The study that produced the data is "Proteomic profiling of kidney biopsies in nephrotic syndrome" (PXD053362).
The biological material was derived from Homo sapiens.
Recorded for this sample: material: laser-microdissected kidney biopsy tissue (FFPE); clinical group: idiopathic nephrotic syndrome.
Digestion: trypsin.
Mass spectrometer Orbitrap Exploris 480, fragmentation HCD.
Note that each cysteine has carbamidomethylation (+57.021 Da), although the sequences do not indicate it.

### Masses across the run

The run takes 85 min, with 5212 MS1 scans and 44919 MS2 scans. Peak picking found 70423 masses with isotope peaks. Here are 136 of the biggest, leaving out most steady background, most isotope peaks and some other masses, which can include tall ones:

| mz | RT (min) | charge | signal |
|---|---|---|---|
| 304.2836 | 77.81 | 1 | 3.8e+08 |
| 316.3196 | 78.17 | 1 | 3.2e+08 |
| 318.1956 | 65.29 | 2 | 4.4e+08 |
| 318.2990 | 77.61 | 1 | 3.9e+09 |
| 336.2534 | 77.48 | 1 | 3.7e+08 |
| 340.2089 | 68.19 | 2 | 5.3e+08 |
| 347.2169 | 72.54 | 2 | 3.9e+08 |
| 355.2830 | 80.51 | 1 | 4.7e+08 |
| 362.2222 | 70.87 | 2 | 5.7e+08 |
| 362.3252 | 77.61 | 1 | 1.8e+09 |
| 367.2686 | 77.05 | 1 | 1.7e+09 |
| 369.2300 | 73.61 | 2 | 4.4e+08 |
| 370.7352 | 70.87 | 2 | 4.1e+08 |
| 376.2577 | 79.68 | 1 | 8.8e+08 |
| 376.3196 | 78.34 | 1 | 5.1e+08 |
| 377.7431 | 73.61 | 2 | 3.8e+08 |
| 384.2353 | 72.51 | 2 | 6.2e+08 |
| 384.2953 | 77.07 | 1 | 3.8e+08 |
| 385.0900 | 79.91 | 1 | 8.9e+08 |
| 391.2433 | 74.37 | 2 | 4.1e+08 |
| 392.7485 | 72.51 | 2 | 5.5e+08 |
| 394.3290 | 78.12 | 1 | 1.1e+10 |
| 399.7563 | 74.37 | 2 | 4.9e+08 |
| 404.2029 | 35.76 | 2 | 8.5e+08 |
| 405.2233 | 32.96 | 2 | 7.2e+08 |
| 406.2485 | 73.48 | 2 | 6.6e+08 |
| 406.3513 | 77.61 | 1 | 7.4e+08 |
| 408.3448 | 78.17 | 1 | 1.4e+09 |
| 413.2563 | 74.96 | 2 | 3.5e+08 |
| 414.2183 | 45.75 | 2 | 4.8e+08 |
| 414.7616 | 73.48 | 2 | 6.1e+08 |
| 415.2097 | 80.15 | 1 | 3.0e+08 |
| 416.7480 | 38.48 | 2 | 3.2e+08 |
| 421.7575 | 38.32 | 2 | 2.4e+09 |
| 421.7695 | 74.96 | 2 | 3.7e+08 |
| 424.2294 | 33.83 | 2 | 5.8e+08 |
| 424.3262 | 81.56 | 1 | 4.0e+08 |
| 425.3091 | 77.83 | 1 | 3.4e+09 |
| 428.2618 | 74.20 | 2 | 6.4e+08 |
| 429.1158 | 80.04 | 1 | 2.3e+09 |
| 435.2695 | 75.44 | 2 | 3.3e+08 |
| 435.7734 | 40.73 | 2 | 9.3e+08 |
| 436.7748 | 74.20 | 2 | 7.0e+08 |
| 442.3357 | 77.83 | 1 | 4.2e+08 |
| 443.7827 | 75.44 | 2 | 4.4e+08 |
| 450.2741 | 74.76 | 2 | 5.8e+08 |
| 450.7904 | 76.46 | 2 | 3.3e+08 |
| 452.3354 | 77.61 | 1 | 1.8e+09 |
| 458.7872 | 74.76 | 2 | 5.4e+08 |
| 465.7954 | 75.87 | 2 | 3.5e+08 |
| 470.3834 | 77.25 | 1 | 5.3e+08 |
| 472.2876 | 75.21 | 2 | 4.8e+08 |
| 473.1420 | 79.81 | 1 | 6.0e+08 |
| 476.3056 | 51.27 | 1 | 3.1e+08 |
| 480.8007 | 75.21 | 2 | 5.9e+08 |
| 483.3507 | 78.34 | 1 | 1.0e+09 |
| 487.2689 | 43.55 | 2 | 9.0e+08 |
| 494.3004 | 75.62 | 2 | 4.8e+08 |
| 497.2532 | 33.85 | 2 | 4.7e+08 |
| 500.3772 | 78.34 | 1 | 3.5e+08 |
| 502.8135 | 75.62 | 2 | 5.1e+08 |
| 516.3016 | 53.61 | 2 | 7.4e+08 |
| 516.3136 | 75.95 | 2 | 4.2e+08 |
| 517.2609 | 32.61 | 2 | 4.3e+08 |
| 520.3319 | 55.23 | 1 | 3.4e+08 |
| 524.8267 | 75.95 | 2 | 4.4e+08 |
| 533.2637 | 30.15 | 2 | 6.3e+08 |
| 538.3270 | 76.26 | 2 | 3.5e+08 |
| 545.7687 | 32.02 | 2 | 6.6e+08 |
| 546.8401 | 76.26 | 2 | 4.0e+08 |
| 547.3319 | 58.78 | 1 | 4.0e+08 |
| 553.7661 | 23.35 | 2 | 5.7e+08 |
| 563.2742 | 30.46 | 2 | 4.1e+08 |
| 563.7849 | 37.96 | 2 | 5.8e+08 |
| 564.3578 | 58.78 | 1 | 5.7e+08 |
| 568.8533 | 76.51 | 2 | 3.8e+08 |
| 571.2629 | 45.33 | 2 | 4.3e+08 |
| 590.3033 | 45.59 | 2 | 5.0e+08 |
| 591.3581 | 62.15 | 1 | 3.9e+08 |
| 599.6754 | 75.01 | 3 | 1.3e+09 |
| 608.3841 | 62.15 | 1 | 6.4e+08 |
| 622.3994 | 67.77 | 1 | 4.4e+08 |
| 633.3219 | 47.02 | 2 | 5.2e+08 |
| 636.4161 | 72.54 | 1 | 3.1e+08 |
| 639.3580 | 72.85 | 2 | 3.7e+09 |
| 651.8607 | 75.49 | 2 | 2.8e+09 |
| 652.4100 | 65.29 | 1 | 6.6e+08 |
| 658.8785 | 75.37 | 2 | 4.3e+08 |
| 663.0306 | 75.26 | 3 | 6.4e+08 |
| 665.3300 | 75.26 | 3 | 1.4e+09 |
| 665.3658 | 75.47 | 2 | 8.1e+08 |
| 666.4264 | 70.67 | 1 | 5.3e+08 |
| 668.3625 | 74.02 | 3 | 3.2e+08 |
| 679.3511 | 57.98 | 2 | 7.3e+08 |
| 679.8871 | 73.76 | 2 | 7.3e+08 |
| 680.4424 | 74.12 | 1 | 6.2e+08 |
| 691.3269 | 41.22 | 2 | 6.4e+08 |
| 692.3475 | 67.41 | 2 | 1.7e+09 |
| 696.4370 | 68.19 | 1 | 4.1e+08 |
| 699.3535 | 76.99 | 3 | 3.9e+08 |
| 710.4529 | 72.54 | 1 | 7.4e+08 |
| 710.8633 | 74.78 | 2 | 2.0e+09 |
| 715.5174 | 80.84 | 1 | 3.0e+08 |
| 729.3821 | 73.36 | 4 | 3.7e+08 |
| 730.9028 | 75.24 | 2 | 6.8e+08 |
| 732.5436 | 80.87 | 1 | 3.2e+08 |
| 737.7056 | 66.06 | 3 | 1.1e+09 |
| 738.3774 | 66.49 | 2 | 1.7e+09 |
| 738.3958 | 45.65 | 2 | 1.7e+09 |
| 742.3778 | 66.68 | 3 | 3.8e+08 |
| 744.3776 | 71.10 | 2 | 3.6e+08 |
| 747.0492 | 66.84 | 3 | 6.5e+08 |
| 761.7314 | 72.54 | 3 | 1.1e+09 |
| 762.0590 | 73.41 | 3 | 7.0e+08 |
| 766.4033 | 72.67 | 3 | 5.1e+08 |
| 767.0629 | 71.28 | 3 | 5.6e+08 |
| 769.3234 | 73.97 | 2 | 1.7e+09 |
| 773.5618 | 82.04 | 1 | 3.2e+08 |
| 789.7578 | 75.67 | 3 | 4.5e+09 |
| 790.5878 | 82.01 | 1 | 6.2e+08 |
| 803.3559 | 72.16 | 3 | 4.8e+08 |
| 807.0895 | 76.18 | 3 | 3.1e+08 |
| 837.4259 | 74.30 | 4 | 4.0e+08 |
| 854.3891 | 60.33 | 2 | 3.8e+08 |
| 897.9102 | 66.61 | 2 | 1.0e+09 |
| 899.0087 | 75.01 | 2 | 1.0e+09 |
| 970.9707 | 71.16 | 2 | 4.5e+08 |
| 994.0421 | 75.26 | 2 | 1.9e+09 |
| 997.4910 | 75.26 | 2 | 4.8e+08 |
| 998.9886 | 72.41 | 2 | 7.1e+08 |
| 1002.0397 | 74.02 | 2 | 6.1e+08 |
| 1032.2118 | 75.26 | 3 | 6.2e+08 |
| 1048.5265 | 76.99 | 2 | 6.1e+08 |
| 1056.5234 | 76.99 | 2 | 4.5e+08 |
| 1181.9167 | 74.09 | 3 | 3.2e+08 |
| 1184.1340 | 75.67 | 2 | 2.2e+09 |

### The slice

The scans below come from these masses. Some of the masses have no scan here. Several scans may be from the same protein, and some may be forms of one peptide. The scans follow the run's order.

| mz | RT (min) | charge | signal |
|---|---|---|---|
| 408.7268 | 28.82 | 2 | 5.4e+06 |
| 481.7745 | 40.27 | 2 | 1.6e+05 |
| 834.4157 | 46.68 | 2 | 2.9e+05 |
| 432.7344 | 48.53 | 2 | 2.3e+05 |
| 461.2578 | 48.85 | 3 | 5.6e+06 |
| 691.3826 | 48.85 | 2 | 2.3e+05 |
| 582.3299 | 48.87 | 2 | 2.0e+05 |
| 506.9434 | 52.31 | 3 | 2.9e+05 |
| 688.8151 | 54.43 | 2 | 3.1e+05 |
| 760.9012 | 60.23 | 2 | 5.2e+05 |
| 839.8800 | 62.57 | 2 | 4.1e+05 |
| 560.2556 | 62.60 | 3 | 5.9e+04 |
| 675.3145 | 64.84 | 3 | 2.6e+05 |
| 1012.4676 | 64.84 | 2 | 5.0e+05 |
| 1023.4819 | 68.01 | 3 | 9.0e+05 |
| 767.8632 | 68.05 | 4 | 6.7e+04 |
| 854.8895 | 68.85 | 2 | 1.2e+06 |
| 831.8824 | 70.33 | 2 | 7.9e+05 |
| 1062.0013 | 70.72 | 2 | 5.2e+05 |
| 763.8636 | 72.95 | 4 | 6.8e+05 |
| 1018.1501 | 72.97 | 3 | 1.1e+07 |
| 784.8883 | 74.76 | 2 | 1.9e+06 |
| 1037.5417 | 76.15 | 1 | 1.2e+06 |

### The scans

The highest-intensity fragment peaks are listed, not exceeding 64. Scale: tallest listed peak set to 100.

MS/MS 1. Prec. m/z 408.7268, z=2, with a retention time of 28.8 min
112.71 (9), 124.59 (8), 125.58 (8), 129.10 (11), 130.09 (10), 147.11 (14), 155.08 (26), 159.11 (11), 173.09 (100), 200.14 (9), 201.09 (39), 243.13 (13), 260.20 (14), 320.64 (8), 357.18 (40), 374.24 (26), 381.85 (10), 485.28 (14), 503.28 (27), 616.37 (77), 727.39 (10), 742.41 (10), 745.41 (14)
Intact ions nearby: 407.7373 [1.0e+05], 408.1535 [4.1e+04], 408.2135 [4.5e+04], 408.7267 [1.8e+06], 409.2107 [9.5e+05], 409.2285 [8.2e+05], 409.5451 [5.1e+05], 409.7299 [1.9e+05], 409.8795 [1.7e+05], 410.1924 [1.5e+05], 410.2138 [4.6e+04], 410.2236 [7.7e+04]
Peptide call: AEIENIK - 0.99
Fragment annotation: 147.11 y1, 260.20 y2, 374.24 y3, 503.28 y4, 616.37 y5, 745.41 y6, 201.09 b2, 129.10 y1-H2O, 130.09 y1-NH3, 485.28 y4-H2O, 727.39 y6-H2O, 173.09 a2, 243.13 EI internal, 357.18 IEN internal

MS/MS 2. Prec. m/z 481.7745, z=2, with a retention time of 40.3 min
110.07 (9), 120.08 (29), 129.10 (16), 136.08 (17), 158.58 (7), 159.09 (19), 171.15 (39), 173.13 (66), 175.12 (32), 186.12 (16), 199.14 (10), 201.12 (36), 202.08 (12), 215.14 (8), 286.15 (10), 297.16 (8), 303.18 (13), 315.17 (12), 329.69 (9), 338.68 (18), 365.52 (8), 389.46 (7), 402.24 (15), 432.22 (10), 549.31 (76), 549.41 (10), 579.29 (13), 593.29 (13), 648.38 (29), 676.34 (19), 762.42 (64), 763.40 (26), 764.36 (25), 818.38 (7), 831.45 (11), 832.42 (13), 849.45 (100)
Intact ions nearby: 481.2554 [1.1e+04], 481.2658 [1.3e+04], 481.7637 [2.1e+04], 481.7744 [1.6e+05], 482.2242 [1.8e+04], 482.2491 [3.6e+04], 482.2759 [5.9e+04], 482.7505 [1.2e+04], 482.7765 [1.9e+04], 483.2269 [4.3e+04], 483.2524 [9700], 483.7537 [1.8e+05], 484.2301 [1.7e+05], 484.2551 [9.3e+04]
Peptide call: ISNVFVQR - 0.99
Fragment annotation: 175.12 y1, 303.18 y2, 402.24 y3, 549.31 y4, 648.38 y5, 762.42 y6, 849.45 y7, 201.12 b2, 315.17 b3, 286.15 y2-NH3, 831.45 y7-H2O, 832.42 y7-NH3, 297.16 b3-H2O, 173.13 a2, 202.08 SN internal, 120.08 imm. F

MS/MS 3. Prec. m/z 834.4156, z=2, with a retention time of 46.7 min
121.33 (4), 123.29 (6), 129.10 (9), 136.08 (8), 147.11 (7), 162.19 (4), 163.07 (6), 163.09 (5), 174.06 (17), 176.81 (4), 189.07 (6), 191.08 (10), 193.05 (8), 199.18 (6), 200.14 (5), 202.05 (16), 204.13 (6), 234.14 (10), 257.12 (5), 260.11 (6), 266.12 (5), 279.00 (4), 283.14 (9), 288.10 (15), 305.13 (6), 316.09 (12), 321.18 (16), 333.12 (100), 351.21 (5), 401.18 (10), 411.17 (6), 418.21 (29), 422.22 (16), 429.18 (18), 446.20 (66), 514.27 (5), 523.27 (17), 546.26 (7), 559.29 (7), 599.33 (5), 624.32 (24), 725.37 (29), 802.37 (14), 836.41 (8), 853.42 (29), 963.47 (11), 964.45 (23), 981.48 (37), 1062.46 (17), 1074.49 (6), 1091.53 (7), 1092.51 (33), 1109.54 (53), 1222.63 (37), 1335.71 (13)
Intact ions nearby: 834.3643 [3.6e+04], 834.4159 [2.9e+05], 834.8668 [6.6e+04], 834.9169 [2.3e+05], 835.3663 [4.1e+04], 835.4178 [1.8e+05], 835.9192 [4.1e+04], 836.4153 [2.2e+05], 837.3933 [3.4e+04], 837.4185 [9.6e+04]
Peptide call: W[+31.9898]NLLQQQTTTTSSK - 0.90
Fragment annotation: 147.11 y1, 234.14 y2, 321.18 y3, 422.22 y4, 523.27 y5, 624.32 y6, 725.37 y7, 853.42 y8, 981.48 y9, 1109.54 y10, 1222.63 y11, 1335.71 y12, 333.12 b2, 446.20 b3, 559.29 b4, 129.10 y1-H2O, 836.41 y8-NH3, 963.47 y9-H2O, 964.45 y9-NH3, 1091.53 y10-H2O, 1092.51 y10-NH3, 546.26 y10-H2O++, 316.09 b2-NH3, 429.18 b3-NH3, 191.08 a1, 305.13 a2, 418.21 a3, 257.12 QQ internal

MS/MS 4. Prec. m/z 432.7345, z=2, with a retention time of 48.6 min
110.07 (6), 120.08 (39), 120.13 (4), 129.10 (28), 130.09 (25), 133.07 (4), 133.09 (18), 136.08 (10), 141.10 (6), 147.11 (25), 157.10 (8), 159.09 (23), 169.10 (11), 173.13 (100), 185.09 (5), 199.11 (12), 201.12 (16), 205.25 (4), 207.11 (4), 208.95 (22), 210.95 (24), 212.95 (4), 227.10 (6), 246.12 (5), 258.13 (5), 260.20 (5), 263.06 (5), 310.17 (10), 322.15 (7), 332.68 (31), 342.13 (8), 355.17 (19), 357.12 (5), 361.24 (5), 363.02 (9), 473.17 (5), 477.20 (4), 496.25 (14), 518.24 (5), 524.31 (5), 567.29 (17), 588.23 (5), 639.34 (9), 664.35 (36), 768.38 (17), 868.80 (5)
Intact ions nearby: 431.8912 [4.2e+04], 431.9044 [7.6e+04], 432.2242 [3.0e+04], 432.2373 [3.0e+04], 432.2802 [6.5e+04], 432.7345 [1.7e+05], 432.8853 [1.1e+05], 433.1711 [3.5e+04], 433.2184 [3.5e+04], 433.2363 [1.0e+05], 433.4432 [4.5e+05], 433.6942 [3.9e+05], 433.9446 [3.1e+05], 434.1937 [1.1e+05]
Peptide call: SLPAWYK - 0.98
Fragment annotation: 147.11 y1, 310.17 y2, 496.25 y3, 567.29 y4, 664.35 y5, 332.68 y5++, 201.12 b2, 129.10 y1-H2O, 130.09 y1-NH3, 173.13 a2, 141.10 PA-CO internal, 169.10 PA internal, 355.17 PAW internal, 518.24 PAWY internal, 136.08 imm. Y, 159.09 imm. W

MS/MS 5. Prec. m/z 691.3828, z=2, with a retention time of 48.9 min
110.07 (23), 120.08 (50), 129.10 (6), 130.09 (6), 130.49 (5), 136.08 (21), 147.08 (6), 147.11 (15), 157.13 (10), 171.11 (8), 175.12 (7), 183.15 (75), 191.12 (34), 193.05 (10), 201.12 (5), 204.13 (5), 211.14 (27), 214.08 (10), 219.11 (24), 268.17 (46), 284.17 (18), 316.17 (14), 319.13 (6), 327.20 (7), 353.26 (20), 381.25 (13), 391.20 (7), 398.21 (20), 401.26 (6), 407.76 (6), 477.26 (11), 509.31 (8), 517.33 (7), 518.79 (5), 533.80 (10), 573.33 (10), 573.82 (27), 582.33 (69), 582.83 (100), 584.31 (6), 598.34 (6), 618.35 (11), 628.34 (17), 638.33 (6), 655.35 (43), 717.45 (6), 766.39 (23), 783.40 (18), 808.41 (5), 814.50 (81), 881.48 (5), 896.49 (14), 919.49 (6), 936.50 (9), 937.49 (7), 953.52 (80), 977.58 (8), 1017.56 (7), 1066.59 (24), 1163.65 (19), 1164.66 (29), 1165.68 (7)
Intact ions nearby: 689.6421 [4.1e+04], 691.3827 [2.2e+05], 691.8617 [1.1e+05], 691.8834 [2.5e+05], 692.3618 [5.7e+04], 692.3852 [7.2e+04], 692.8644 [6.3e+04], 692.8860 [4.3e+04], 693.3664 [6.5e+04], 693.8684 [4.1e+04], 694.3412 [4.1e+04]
Peptide call: FAPLGLQGSINHK - 0.99
Fragment annotation: 147.11 y1, 284.17 y2, 398.21 y3, 598.34 y5, 655.35 y6, 783.40 y7, 896.49 y8, 953.52 y9, 477.26 y9++, 1066.59 y10, 533.80 y10++, 1163.65 y11, 582.33 y11++, 219.11 b2, 316.17 b3, 129.10 y1-H2O, 130.09 y1-NH3, 638.33 y6-NH3, 766.39 y7-NH3, 573.33 y11-H2O++, 573.82 y11-NH3++, 191.12 a2, 171.11 LG internal, 183.15 PL-CO internal, 201.12 SI internal, 211.14 PL internal, 268.17 PLG internal, 381.25 PLGL internal, 509.31 PLGLQ internal, 110.07 imm. H, 120.08 imm. F, 582.83 y11++ M+1

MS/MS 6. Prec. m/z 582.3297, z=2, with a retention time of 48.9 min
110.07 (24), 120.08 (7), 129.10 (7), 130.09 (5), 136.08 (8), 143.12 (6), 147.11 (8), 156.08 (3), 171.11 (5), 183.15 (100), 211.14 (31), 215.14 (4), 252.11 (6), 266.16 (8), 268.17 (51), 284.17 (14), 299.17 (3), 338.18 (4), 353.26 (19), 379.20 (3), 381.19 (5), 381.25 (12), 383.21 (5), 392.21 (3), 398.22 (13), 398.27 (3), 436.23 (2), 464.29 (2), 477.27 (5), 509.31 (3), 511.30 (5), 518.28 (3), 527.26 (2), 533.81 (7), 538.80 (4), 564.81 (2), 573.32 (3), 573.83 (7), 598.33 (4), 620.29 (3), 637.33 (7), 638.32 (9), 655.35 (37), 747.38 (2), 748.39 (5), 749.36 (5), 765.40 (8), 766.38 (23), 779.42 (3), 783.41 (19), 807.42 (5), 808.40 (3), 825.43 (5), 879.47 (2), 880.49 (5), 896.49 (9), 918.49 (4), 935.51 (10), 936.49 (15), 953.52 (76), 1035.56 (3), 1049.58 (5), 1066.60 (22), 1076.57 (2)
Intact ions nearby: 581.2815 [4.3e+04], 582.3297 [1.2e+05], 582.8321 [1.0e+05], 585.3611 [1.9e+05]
Relative to scan 5, this peptide measures about 218.11 Da lighter. The two peak together, so the shorter may have broken off the longer in the ion source. Shared peaks include scan 5's y5, y6, y7, y8, y9, y9++, y10 and y10++.
Peptide call: PLGLQGSINHK - 0.99
Fragment annotation: 147.11 y1, 284.17 y2, 398.22 y3, 511.30 y4, 598.33 y5, 655.35 y6, 783.41 y7, 392.21 y7++, 896.49 y8, 953.52 y9, 477.27 y9++, 1066.60 y10, 533.81 y10++, 211.14 b2, 268.17 b3, 381.25 b4, 509.31 b5, 880.49 b9, 129.10 y1-H2O, 130.09 y1-NH3, 266.16 y2-H2O, 381.19 y3-NH3, 638.32 y6-NH3, 765.40 y7-H2O, 766.38 y7-NH3, 383.21 y7-H2O++, 879.47 y8-NH3, 935.51 y9-H2O, 936.49 y9-NH3, 1049.58 y10-NH3, 183.15 a2, 353.26 a4, 573.32 precursor-H2O++, 143.12 LG-CO internal, 171.11 LG internal, 252.11 NH internal, 299.17 GLQ internal, 110.07 imm. H

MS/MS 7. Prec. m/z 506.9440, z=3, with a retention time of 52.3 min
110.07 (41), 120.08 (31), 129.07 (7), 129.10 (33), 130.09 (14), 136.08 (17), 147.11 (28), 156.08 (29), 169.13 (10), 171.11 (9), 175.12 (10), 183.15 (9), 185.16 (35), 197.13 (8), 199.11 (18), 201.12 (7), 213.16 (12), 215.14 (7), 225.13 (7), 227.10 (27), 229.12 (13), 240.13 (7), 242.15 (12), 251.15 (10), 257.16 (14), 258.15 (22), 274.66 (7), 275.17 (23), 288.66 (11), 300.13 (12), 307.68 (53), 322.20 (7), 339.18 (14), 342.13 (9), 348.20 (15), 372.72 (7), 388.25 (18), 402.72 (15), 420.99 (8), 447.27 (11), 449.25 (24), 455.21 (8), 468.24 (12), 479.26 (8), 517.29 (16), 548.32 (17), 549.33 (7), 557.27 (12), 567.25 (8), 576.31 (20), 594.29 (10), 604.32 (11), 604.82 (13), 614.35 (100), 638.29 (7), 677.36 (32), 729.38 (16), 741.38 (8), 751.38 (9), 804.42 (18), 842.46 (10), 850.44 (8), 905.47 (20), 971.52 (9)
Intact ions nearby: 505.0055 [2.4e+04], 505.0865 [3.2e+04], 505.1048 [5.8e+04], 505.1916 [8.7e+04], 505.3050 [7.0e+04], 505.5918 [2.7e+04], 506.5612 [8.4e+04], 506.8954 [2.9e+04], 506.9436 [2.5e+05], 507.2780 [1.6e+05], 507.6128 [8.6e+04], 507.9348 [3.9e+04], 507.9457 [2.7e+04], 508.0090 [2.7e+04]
Peptide call: TPLHVEIDPEIQK - 0.99
Fragment annotation: 147.11 y1, 275.17 y2, 388.25 y3, 517.29 y4, 614.35 y5, 307.68 y5++, 729.38 y6, 842.46 y7, 604.32 y10++, 199.11 b2, 449.25 b4, 225.13 b4++, 548.32 b5, 274.66 b5++, 677.36 b6, 339.18 b6++, 905.47 b8, 129.10 y1-H2O, 130.09 y1-NH3, 257.16 y2-H2O, 258.15 y2-NH3, 171.11 a2, 201.12 VE-CO internal, 227.10 PE internal, 229.12 VE internal, 242.15 IQ internal, 251.15 LH internal, 342.13 DPE internal, 348.20 PLH internal, 447.27 PLHV internal, 455.21 EIDP internal, 468.24 PEIQ internal, 479.26 LHVE internal, 576.31 PLHVE internal, 110.07 imm. H, 604.82 y10++ M+1

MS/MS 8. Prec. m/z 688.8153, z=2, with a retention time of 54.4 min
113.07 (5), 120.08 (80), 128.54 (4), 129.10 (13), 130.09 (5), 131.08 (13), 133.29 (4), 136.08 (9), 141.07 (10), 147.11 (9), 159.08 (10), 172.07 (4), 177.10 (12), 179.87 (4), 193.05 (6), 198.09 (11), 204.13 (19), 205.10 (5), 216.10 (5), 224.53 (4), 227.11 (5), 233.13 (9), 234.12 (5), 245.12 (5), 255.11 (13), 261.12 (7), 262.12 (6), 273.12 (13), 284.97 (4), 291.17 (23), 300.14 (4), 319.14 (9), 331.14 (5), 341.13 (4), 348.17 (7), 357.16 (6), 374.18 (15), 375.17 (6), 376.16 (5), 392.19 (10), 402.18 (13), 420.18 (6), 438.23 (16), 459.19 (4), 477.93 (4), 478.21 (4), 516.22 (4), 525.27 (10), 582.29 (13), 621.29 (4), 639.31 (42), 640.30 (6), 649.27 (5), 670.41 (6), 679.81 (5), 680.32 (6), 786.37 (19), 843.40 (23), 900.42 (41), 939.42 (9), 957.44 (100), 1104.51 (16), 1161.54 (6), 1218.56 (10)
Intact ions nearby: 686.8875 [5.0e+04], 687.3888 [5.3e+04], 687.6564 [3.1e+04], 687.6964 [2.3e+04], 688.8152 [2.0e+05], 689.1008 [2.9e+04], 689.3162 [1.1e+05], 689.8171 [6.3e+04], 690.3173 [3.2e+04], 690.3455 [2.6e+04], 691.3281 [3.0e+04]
Peptide call: GTGGFGGGFGGSFSGK - 0.99
Fragment annotation: 147.11 y1, 204.13 y2, 291.17 y3, 438.23 y4, 525.27 y5, 582.29 y6, 639.31 y7, 786.37 y8, 843.40 y9, 900.42 y10, 957.44 y11, 1104.51 y12, 1161.54 y13, 1218.56 y14, 159.08 b2, 216.10 b3, 273.12 b4, 420.18 b5, 129.10 y1-H2O, 130.09 y1-NH3, 621.29 y7-H2O, 939.42 y11-H2O, 141.07 b2-H2O, 198.09 b3-H2O, 255.11 b4-H2O, 402.18 b5-H2O, 516.22 b7-H2O, 131.08 a2, 245.12 a4, 392.19 a5, 679.81 precursor-H2O++, 172.07 GGG internal, 177.10 GF-CO internal, 205.10 GF internal, 262.12 GGF internal, 120.08 imm. F

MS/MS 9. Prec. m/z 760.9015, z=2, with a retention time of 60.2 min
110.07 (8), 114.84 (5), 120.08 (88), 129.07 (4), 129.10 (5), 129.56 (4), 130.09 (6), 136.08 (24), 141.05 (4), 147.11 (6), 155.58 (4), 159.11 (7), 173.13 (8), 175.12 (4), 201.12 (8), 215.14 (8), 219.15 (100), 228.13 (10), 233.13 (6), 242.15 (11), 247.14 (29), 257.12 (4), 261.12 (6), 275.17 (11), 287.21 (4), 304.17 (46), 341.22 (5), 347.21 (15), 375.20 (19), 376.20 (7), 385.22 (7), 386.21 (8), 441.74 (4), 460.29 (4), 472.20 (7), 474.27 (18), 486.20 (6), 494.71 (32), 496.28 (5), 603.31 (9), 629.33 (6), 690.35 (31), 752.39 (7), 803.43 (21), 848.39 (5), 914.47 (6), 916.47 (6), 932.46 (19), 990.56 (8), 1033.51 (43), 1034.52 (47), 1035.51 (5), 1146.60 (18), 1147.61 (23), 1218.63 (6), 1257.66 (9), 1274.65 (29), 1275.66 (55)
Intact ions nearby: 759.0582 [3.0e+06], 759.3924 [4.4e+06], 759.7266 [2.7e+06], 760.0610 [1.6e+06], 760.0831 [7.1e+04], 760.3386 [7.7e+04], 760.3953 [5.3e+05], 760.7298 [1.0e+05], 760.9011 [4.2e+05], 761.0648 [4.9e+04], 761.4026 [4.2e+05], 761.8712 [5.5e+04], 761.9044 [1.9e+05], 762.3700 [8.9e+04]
Peptide call: FVGALTELSEAQQK - 0.99
Fragment annotation: 147.11 y1, 275.17 y2, 474.27 y4, 603.31 y5, 690.35 y6, 803.43 y7, 932.46 y8, 1033.51 y9, 1146.60 y10, 1274.65 y12, 247.14 b2, 304.17 b3, 375.20 b4, 129.10 y1-H2O, 130.09 y1-NH3, 385.22 y3-H2O, 386.21 y3-NH3, 914.47 y8-H2O, 219.15 a2, 347.21 a4, 752.39 precursor-NH3++, 129.07 GA internal, 173.13 LS-CO internal, 201.12 LS internal, 215.14 LT internal, 228.13 VGA internal, 242.15 GAL internal, 257.12 QQ internal, 341.22 VGAL internal, 120.08 imm. F, 1034.52 y9 M+1, 1147.61 y10 M+1

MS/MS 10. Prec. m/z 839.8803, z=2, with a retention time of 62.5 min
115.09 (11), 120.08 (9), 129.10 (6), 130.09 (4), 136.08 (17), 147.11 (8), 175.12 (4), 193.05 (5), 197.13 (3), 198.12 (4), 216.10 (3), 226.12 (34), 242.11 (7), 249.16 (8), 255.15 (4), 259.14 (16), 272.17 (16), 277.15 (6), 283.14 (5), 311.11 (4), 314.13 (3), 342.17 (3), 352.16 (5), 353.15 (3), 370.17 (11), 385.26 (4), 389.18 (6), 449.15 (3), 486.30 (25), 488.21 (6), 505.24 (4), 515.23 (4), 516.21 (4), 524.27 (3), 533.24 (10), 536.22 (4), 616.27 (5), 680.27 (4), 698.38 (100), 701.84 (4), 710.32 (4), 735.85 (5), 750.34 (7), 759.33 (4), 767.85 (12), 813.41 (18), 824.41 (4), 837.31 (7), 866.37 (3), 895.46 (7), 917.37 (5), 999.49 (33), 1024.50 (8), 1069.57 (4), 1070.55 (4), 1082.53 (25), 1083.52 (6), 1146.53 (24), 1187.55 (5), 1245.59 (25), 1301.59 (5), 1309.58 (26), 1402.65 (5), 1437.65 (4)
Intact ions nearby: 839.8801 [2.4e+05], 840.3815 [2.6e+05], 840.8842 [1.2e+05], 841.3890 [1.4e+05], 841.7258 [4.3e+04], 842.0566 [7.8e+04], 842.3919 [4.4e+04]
Peptide call: SGPQYM[+15.9949]WDPDTLPR - 0.99
Fragment annotation: 175.12 y1, 272.17 y2, 385.26 y3, 486.30 y4, 698.38 y6, 813.41 y7, 999.49 y8, 1146.53 y9, 1309.58 y10, 1437.65 y11, 767.85 y12++, 242.11 b3, 370.17 b4, 533.24 b5, 680.27 b6, 255.15 y2-NH3, 1082.53 y9-CH4SO, 1245.59 y10-CH4SO, 710.32 y11-H2O++, 352.16 b4-H2O, 515.23 b5-H2O, 516.21 b5-NH3, 616.27 b6-CH4SO, 917.37 b8-CH4SO, 505.24 a5, 198.12 PQ-CO internal, 226.12 PQ internal, 283.14 GPQ internal, 311.11 YM[+15.9949] internal, 314.13 PDT internal, 389.18 PQY internal, 449.15 M[+15.9949]WD internal, 524.27 PDTLP internal, 536.22 PQYM[+15.9949] internal, 136.08 imm. Y

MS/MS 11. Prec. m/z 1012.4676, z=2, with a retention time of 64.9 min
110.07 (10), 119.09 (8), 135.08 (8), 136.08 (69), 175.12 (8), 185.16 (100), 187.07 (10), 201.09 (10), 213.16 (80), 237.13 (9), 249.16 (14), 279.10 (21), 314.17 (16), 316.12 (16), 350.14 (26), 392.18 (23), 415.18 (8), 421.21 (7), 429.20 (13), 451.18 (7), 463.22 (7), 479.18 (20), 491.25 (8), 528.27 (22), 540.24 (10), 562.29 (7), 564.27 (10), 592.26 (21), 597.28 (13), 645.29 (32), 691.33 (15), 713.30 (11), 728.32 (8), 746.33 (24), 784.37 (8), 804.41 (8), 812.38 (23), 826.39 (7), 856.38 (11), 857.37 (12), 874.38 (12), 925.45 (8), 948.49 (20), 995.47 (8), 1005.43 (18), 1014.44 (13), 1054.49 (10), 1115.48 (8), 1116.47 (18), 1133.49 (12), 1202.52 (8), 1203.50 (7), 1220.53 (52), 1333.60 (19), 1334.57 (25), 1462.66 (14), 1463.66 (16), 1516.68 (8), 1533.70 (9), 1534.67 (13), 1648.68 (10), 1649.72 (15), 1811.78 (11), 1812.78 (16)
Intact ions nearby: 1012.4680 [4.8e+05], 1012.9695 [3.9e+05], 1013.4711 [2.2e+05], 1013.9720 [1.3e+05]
Peptide call: VLYDAELSQMQTHVSDTS - 0.99
Fragment annotation: 645.29 y6, 746.33 y7, 874.38 y8, 1005.43 y9, 1133.49 y10, 1220.53 y11, 1333.60 y12, 1462.66 y13, 1533.70 y14, 1811.78 y16, 213.16 b2, 491.25 b4, 562.29 b5, 691.33 b6, 804.41 b7, 728.32 y7-H2O, 856.38 y8-H2O, 857.37 y8-NH3, 1115.48 y10-H2O, 1116.47 y10-NH3, 1202.52 y11-H2O, 1203.50 y11-NH3, 185.16 a2, 187.07 DA internal, 201.09 AE internal, 237.13 HV internal, 279.10 YD internal, 314.17 AEL internal, 316.12 DAE internal, 350.14 YDA internal, 392.18 LYD internal, 429.20 DAEL internal, 463.22 LYDA internal, 479.18 YDAE internal, 110.07 imm. H, 136.08 imm. Y, 1463.66 y13 M+1, 1812.78 y16 M+1

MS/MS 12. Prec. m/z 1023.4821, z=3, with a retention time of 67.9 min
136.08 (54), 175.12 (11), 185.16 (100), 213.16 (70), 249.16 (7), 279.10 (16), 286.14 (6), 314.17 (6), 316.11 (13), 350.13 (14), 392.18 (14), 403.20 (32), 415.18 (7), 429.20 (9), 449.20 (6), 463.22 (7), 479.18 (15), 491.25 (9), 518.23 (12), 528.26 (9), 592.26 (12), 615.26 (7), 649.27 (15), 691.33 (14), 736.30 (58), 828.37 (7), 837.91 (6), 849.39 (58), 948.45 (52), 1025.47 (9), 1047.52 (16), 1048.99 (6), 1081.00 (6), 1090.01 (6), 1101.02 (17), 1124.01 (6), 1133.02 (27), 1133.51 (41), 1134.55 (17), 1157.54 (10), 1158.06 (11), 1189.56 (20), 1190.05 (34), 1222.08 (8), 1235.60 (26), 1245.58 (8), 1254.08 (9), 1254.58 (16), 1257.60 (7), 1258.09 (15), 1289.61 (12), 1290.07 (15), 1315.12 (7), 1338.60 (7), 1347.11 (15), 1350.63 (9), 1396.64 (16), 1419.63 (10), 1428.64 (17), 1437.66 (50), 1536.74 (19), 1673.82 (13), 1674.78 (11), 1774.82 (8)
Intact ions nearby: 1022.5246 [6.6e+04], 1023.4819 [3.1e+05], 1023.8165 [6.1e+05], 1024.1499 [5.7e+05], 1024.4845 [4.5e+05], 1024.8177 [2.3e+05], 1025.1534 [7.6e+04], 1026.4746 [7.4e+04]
Compared with scan 11, the neutral mass is about 1044.50 Da heavier. Recurring here: scan 11's b2, b4 and b6.
Peptide call: VLYDAELSQM[+15.9949]QTHVSDTSVVLSMDNNR - 0.99
Fragment annotation: 175.12 y1, 403.20 y3, 518.23 y4, 649.27 y5, 736.30 y6, 849.39 y7, 948.45 y8, 1047.52 y9, 1134.55 y10, 1235.60 y11, 1350.63 y12, 1437.66 y13, 1536.74 y14, 1673.82 y15, 1774.82 y16, 1025.47 y18++, 1133.02 y20++, 1189.56 y21++, 1254.08 y22++, 1289.61 y23++, 1347.11 y24++, 1428.64 y25++, 213.16 b2, 491.25 b4, 691.33 b6, 1419.63 y13-H2O, 1081.00 y19-NH3++, 1101.02 y20-CH4SO++, 1124.01 y20-H2O++, 1222.08 y22-CH4SO++, 1245.58 y22-NH3++, 1257.60 y23-CH4SO++, 1338.60 y24-NH3++, 1396.64 y25-CH4SO++, 1158.06 b21-H2O++, 185.16 a2, 279.10 YD internal, 314.17 AEL internal, 316.11 DAE internal, 350.13 YDA internal, 392.18 LYD internal, 429.20 DAEL internal, 463.22 LYDA internal, 479.18 YDAE internal, 136.08 imm. Y, 1190.05 y21++ M+1, 1254.58 y22++ M+1, 1258.09 y23-CH4SO++ M+1

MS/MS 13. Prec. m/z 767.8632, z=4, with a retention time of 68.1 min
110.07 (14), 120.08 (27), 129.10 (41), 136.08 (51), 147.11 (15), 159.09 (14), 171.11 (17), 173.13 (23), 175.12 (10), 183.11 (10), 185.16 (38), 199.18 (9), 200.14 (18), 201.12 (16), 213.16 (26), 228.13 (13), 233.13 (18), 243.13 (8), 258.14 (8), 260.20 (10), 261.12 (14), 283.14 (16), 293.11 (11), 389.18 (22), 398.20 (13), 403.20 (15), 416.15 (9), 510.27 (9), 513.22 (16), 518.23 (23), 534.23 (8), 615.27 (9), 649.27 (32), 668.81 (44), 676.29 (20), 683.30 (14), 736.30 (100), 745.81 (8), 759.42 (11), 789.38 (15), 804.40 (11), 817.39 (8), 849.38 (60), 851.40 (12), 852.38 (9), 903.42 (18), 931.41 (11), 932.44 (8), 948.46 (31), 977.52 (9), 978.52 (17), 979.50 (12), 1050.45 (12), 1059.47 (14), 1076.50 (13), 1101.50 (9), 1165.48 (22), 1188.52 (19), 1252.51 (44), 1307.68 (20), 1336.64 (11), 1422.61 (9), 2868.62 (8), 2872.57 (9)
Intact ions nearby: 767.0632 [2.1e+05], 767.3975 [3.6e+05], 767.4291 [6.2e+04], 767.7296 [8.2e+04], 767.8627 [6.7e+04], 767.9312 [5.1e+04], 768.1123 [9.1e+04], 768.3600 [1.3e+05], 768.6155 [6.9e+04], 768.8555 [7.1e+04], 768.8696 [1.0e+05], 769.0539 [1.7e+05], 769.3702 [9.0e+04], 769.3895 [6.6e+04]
Same neutral mass as scan 12, at another charge and at about the same time. The peaks in common include scan 12's b2, y1, y3, y4, y5, y6, y7 and y8.
Peptide call: VLYDAELSQM[+15.9949]QTHVSDTSVVLSMDNNR - 0.85 or another sequence or form - 0.15
Fragment annotation: 175.12 y1, 403.20 y3, 518.23 y4, 649.27 y5, 736.30 y6, 849.38 y7, 948.46 y8, 213.16 b2, 851.40 b15-NH3++, 185.16 a2, 110.07 imm. H, 136.08 imm. Y

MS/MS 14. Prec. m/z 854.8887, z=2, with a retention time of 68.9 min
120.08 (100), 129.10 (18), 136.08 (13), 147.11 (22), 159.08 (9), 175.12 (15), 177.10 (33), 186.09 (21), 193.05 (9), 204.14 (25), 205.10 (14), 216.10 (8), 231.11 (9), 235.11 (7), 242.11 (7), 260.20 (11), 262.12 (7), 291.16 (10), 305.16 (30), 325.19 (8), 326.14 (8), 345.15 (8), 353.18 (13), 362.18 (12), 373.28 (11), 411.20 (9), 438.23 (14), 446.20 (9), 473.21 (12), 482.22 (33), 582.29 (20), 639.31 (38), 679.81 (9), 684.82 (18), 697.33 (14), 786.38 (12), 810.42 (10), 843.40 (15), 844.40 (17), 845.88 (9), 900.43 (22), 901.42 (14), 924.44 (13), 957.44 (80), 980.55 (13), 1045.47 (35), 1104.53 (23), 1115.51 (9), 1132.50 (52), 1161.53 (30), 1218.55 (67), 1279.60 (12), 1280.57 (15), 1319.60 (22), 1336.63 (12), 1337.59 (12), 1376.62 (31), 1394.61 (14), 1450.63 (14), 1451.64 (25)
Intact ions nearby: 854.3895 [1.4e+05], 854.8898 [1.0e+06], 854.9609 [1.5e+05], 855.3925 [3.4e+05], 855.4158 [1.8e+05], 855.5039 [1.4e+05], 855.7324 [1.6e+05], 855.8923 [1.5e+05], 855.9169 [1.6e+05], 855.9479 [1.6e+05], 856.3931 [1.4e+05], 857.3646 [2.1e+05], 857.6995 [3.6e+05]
Compared with scan 8, the neutral mass is about 332.15 Da heavier. The peaks in common include that scan's y7, y8, y9, y10, y11, y12, y13 and y14.
Peptide call: AGGFGTGGFGGGFGGSFSGK - 0.99
Fragment annotation: 147.11 y1, 204.14 y2, 291.16 y3, 438.23 y4, 582.29 y6, 639.31 y7, 786.38 y8, 843.40 y9, 900.43 y10, 957.44 y11, 1104.53 y12, 1161.53 y13, 1218.55 y14, 1319.60 y15, 1376.62 y16, 186.09 b3, 129.10 y1-H2O, 679.81 y16-H2O++, 473.21 b6-H2O, 845.88 precursor-H2O++, 159.08 GT internal, 177.10 GF-CO internal, 205.10 GF internal, 235.11 SF internal, 262.12 GGF internal, 120.08 imm. F

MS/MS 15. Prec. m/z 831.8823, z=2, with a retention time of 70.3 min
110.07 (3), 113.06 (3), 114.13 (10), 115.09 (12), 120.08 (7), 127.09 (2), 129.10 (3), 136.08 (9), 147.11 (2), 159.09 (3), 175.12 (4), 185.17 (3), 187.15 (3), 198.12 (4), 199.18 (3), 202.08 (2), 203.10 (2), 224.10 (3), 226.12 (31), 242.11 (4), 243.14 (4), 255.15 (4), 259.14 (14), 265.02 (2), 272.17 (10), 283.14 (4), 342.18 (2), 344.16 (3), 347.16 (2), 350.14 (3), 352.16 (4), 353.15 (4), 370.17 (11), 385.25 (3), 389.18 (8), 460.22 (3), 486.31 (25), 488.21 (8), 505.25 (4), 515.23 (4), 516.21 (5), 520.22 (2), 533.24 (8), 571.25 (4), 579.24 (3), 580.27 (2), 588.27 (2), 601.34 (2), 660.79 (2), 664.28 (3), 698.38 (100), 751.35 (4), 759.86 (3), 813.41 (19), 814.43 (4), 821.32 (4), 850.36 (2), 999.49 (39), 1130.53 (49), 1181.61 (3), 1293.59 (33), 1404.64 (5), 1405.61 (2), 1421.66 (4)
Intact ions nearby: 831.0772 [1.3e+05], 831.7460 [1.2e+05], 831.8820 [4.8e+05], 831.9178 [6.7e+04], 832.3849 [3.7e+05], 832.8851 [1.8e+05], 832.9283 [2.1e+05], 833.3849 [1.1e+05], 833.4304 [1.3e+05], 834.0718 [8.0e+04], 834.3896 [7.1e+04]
Relative to scan 10, the neutral mass is about 16.00 Da lighter. Shared peaks include that scan's b5, y1, y2, y3, y4, y6, y7 and y8. Shifted by that mass, divided by the ion's charge: that scan's b6 to 664.28, y9 to 1130.53, y10 to 1293.59, y11 to 1421.66, y12++ to 759.86.
Peptide call: SGPQYMWDPDTLPR - 0.99
Fragment annotation: 175.12 y1, 272.17 y2, 385.25 y3, 486.31 y4, 698.38 y6, 813.41 y7, 999.49 y8, 1130.53 y9, 1293.59 y10, 1421.66 y11, 759.86 y12++, 242.11 b3, 370.17 b4, 533.24 b5, 664.28 b6, 850.36 b7, 255.15 y2-NH3, 1404.64 y11-NH3, 751.35 y12-NH3++, 224.10 b3-H2O, 352.16 b4-H2O, 353.15 b4-NH3, 515.23 b5-H2O, 516.21 b5-NH3, 198.12 PQ-CO internal, 226.12 PQ internal, 283.14 GPQ internal, 389.18 PQY internal, 520.22 PQYM internal, 136.08 imm. Y, 159.09 imm. W

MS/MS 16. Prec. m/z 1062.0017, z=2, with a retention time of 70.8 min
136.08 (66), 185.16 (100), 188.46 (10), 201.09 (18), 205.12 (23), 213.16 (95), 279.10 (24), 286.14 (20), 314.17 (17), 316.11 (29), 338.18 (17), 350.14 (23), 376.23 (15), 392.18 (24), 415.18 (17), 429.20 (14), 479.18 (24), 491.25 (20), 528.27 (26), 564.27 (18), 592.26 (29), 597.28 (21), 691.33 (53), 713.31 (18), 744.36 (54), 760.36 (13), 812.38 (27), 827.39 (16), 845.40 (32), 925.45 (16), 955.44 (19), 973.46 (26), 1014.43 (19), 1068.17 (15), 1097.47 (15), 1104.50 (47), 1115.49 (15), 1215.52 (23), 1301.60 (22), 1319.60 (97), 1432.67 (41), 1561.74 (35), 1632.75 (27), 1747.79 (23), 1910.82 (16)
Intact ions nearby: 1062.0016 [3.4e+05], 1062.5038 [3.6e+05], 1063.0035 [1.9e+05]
Relative to scan 11, this peptide measures about 99.07 Da heavier. Shared peaks include scan 11's b2, b4 and b6. Moved by the same mass: that scan's y6 to 744.36 (y7 here), y7 to 845.40 (y8 here), y8 to 973.46 (y9 here), y9 to 1104.50 (y10 here), y11 to 1319.60 (y12 here).
Peptide call: VLYDAELSQMQTHVSDTSV - 0.99
Fragment annotation: 205.12 y2, 744.36 y7, 845.40 y8, 973.46 y9, 1104.50 y10, 1319.60 y12, 1432.67 y13, 1561.74 y14, 1632.75 y15, 1747.79 y16, 1910.82 y17, 213.16 b2, 376.23 b3, 491.25 b4, 691.33 b6, 827.39 y8-H2O, 955.44 y9-H2O, 1215.52 y11-NH3, 1301.60 y12-H2O, 185.16 a2, 201.09 AE internal, 279.10 YD internal, 314.17 AEL internal, 316.11 DAE internal, 338.18 THV internal, 350.14 YDA internal, 392.18 LYD internal, 479.18 YDAE internal, 136.08 imm. Y

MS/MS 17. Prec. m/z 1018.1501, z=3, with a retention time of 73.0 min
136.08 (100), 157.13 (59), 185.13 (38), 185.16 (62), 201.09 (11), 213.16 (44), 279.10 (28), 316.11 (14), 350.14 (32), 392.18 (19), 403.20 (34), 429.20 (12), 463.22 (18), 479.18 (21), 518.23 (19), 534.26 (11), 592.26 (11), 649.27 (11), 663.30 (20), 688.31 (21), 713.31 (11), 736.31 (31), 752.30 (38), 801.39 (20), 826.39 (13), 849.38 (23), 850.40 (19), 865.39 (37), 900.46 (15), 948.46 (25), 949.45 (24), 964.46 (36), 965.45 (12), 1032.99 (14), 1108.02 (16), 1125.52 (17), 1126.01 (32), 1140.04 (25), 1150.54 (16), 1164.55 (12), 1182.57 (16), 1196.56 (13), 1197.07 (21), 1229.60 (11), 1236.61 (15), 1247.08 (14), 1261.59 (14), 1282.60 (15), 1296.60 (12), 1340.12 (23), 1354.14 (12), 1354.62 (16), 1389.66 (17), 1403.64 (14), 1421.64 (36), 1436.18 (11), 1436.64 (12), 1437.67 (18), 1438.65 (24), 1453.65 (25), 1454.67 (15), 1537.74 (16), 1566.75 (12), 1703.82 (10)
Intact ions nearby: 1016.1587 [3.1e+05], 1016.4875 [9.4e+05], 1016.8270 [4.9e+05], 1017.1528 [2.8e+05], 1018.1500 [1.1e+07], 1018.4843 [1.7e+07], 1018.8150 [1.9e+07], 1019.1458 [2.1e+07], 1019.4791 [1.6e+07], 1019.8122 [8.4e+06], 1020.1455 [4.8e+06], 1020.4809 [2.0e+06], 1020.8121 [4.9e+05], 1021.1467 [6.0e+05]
Against scan 13, the neutral mass is about 16.00 Da lighter. Shared peaks include that scan's b2, y3, y4, y5, y6, y7 and y8.
Peptide call: VLYDAELSQMQTHVSDTSVVLSMDNNR - 0.90
Fragment annotation: 403.20 y3, 518.23 y4, 649.27 y5, 736.31 y6, 849.38 y7, 948.46 y8, 1437.67 y13, 213.16 b2, 1150.54 b10, 1261.59 b11-NH3, 185.16 a2, 316.11 DAE internal, 350.14 YDA internal, 392.18 LYD internal, 429.20 DAEL internal, 463.22 LYDA internal, 479.18 YDAE internal, 136.08 imm. Y

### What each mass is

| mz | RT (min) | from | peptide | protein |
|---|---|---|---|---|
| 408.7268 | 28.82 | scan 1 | AEIENIK | KRT4 (or a close relative), a contaminant |
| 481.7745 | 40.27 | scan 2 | ISNVFVQR | LAMA5 (or a close relative) |
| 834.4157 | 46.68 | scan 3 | W[+31.9898]NLLQQQTTTTSSK | KRT4 (or a close relative), a contaminant |
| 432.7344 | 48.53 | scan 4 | SLPAWYK | GBA2 |
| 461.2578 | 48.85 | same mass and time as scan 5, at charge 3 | FAPLGLQGSINHK | GSDMA |
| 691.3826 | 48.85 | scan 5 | FAPLGLQGSINHK | GSDMA |
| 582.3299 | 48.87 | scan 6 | PLGLQGSINHK | GSDMA |
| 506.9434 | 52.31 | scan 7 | TPLHVEIDPEIQK | KRT4 (or a close relative), a contaminant |
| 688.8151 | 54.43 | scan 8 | GTGGFGGGFGGSFSGK | KRT4 (or a close relative), a contaminant |
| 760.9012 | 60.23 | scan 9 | FVGALTELSEAQQK | GSDMA |
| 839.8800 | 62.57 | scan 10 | SGPQYM[+15.9949]WDPDTLPR | GSDMA |
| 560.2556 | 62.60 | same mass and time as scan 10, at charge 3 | SGPQYM[+15.9949]WDPDTLPR | GSDMA |
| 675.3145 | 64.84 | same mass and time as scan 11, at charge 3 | VLYDAELSQMQTHVSDTS | KRT4 (or a close relative), a contaminant |
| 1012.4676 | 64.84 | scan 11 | VLYDAELSQMQTHVSDTS | KRT4 (or a close relative), a contaminant |
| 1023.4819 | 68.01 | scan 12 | VLYDAELSQM[+15.9949]QTHVSDTSVVLSMDNNR | KRT4 (or a close relative), a contaminant |
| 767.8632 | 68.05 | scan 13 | VLYDAELSQM[+15.9949]QTHVSDTSVVLSMDNNR | KRT4 (or a close relative), a contaminant |
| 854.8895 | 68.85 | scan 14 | AGGFGTGGFGGGFGGSFSGK | KRT4 (or a close relative), a contaminant |
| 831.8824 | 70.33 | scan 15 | SGPQYMWDPDTLPR | GSDMA |
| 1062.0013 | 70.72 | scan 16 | VLYDAELSQMQTHVSDTSV | KRT4 (or a close relative), a contaminant |
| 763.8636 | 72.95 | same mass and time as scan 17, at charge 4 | VLYDAELSQMQTHVSDTSVVLSMDNNR | KRT4 (or a close relative), a contaminant |
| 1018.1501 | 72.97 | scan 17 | VLYDAELSQMQTHVSDTSVVLSMDNNR | KRT4 (or a close relative), a contaminant |
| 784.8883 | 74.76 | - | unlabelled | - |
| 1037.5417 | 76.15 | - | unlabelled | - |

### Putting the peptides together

- Scans 1, 3, 7, 8, 11, 12, 13, 14, 16 and 17: 8 peptides of Keratin, type II cytoskeletal 4 (KRT4, P19013), a common contaminant. These scans cover residues 77-96, 120-132, 169-182, 274-300 and 367-373 of its 520 residues. 1 of the peptides could also come from a close relative.
- Scans 5, 6, 9, 10 and 15: 4 peptides of Gasdermin-A (GSDMA, Q96QA5). These scans cover residues 180-192, 335-348 and 414-427 of its 445 residues.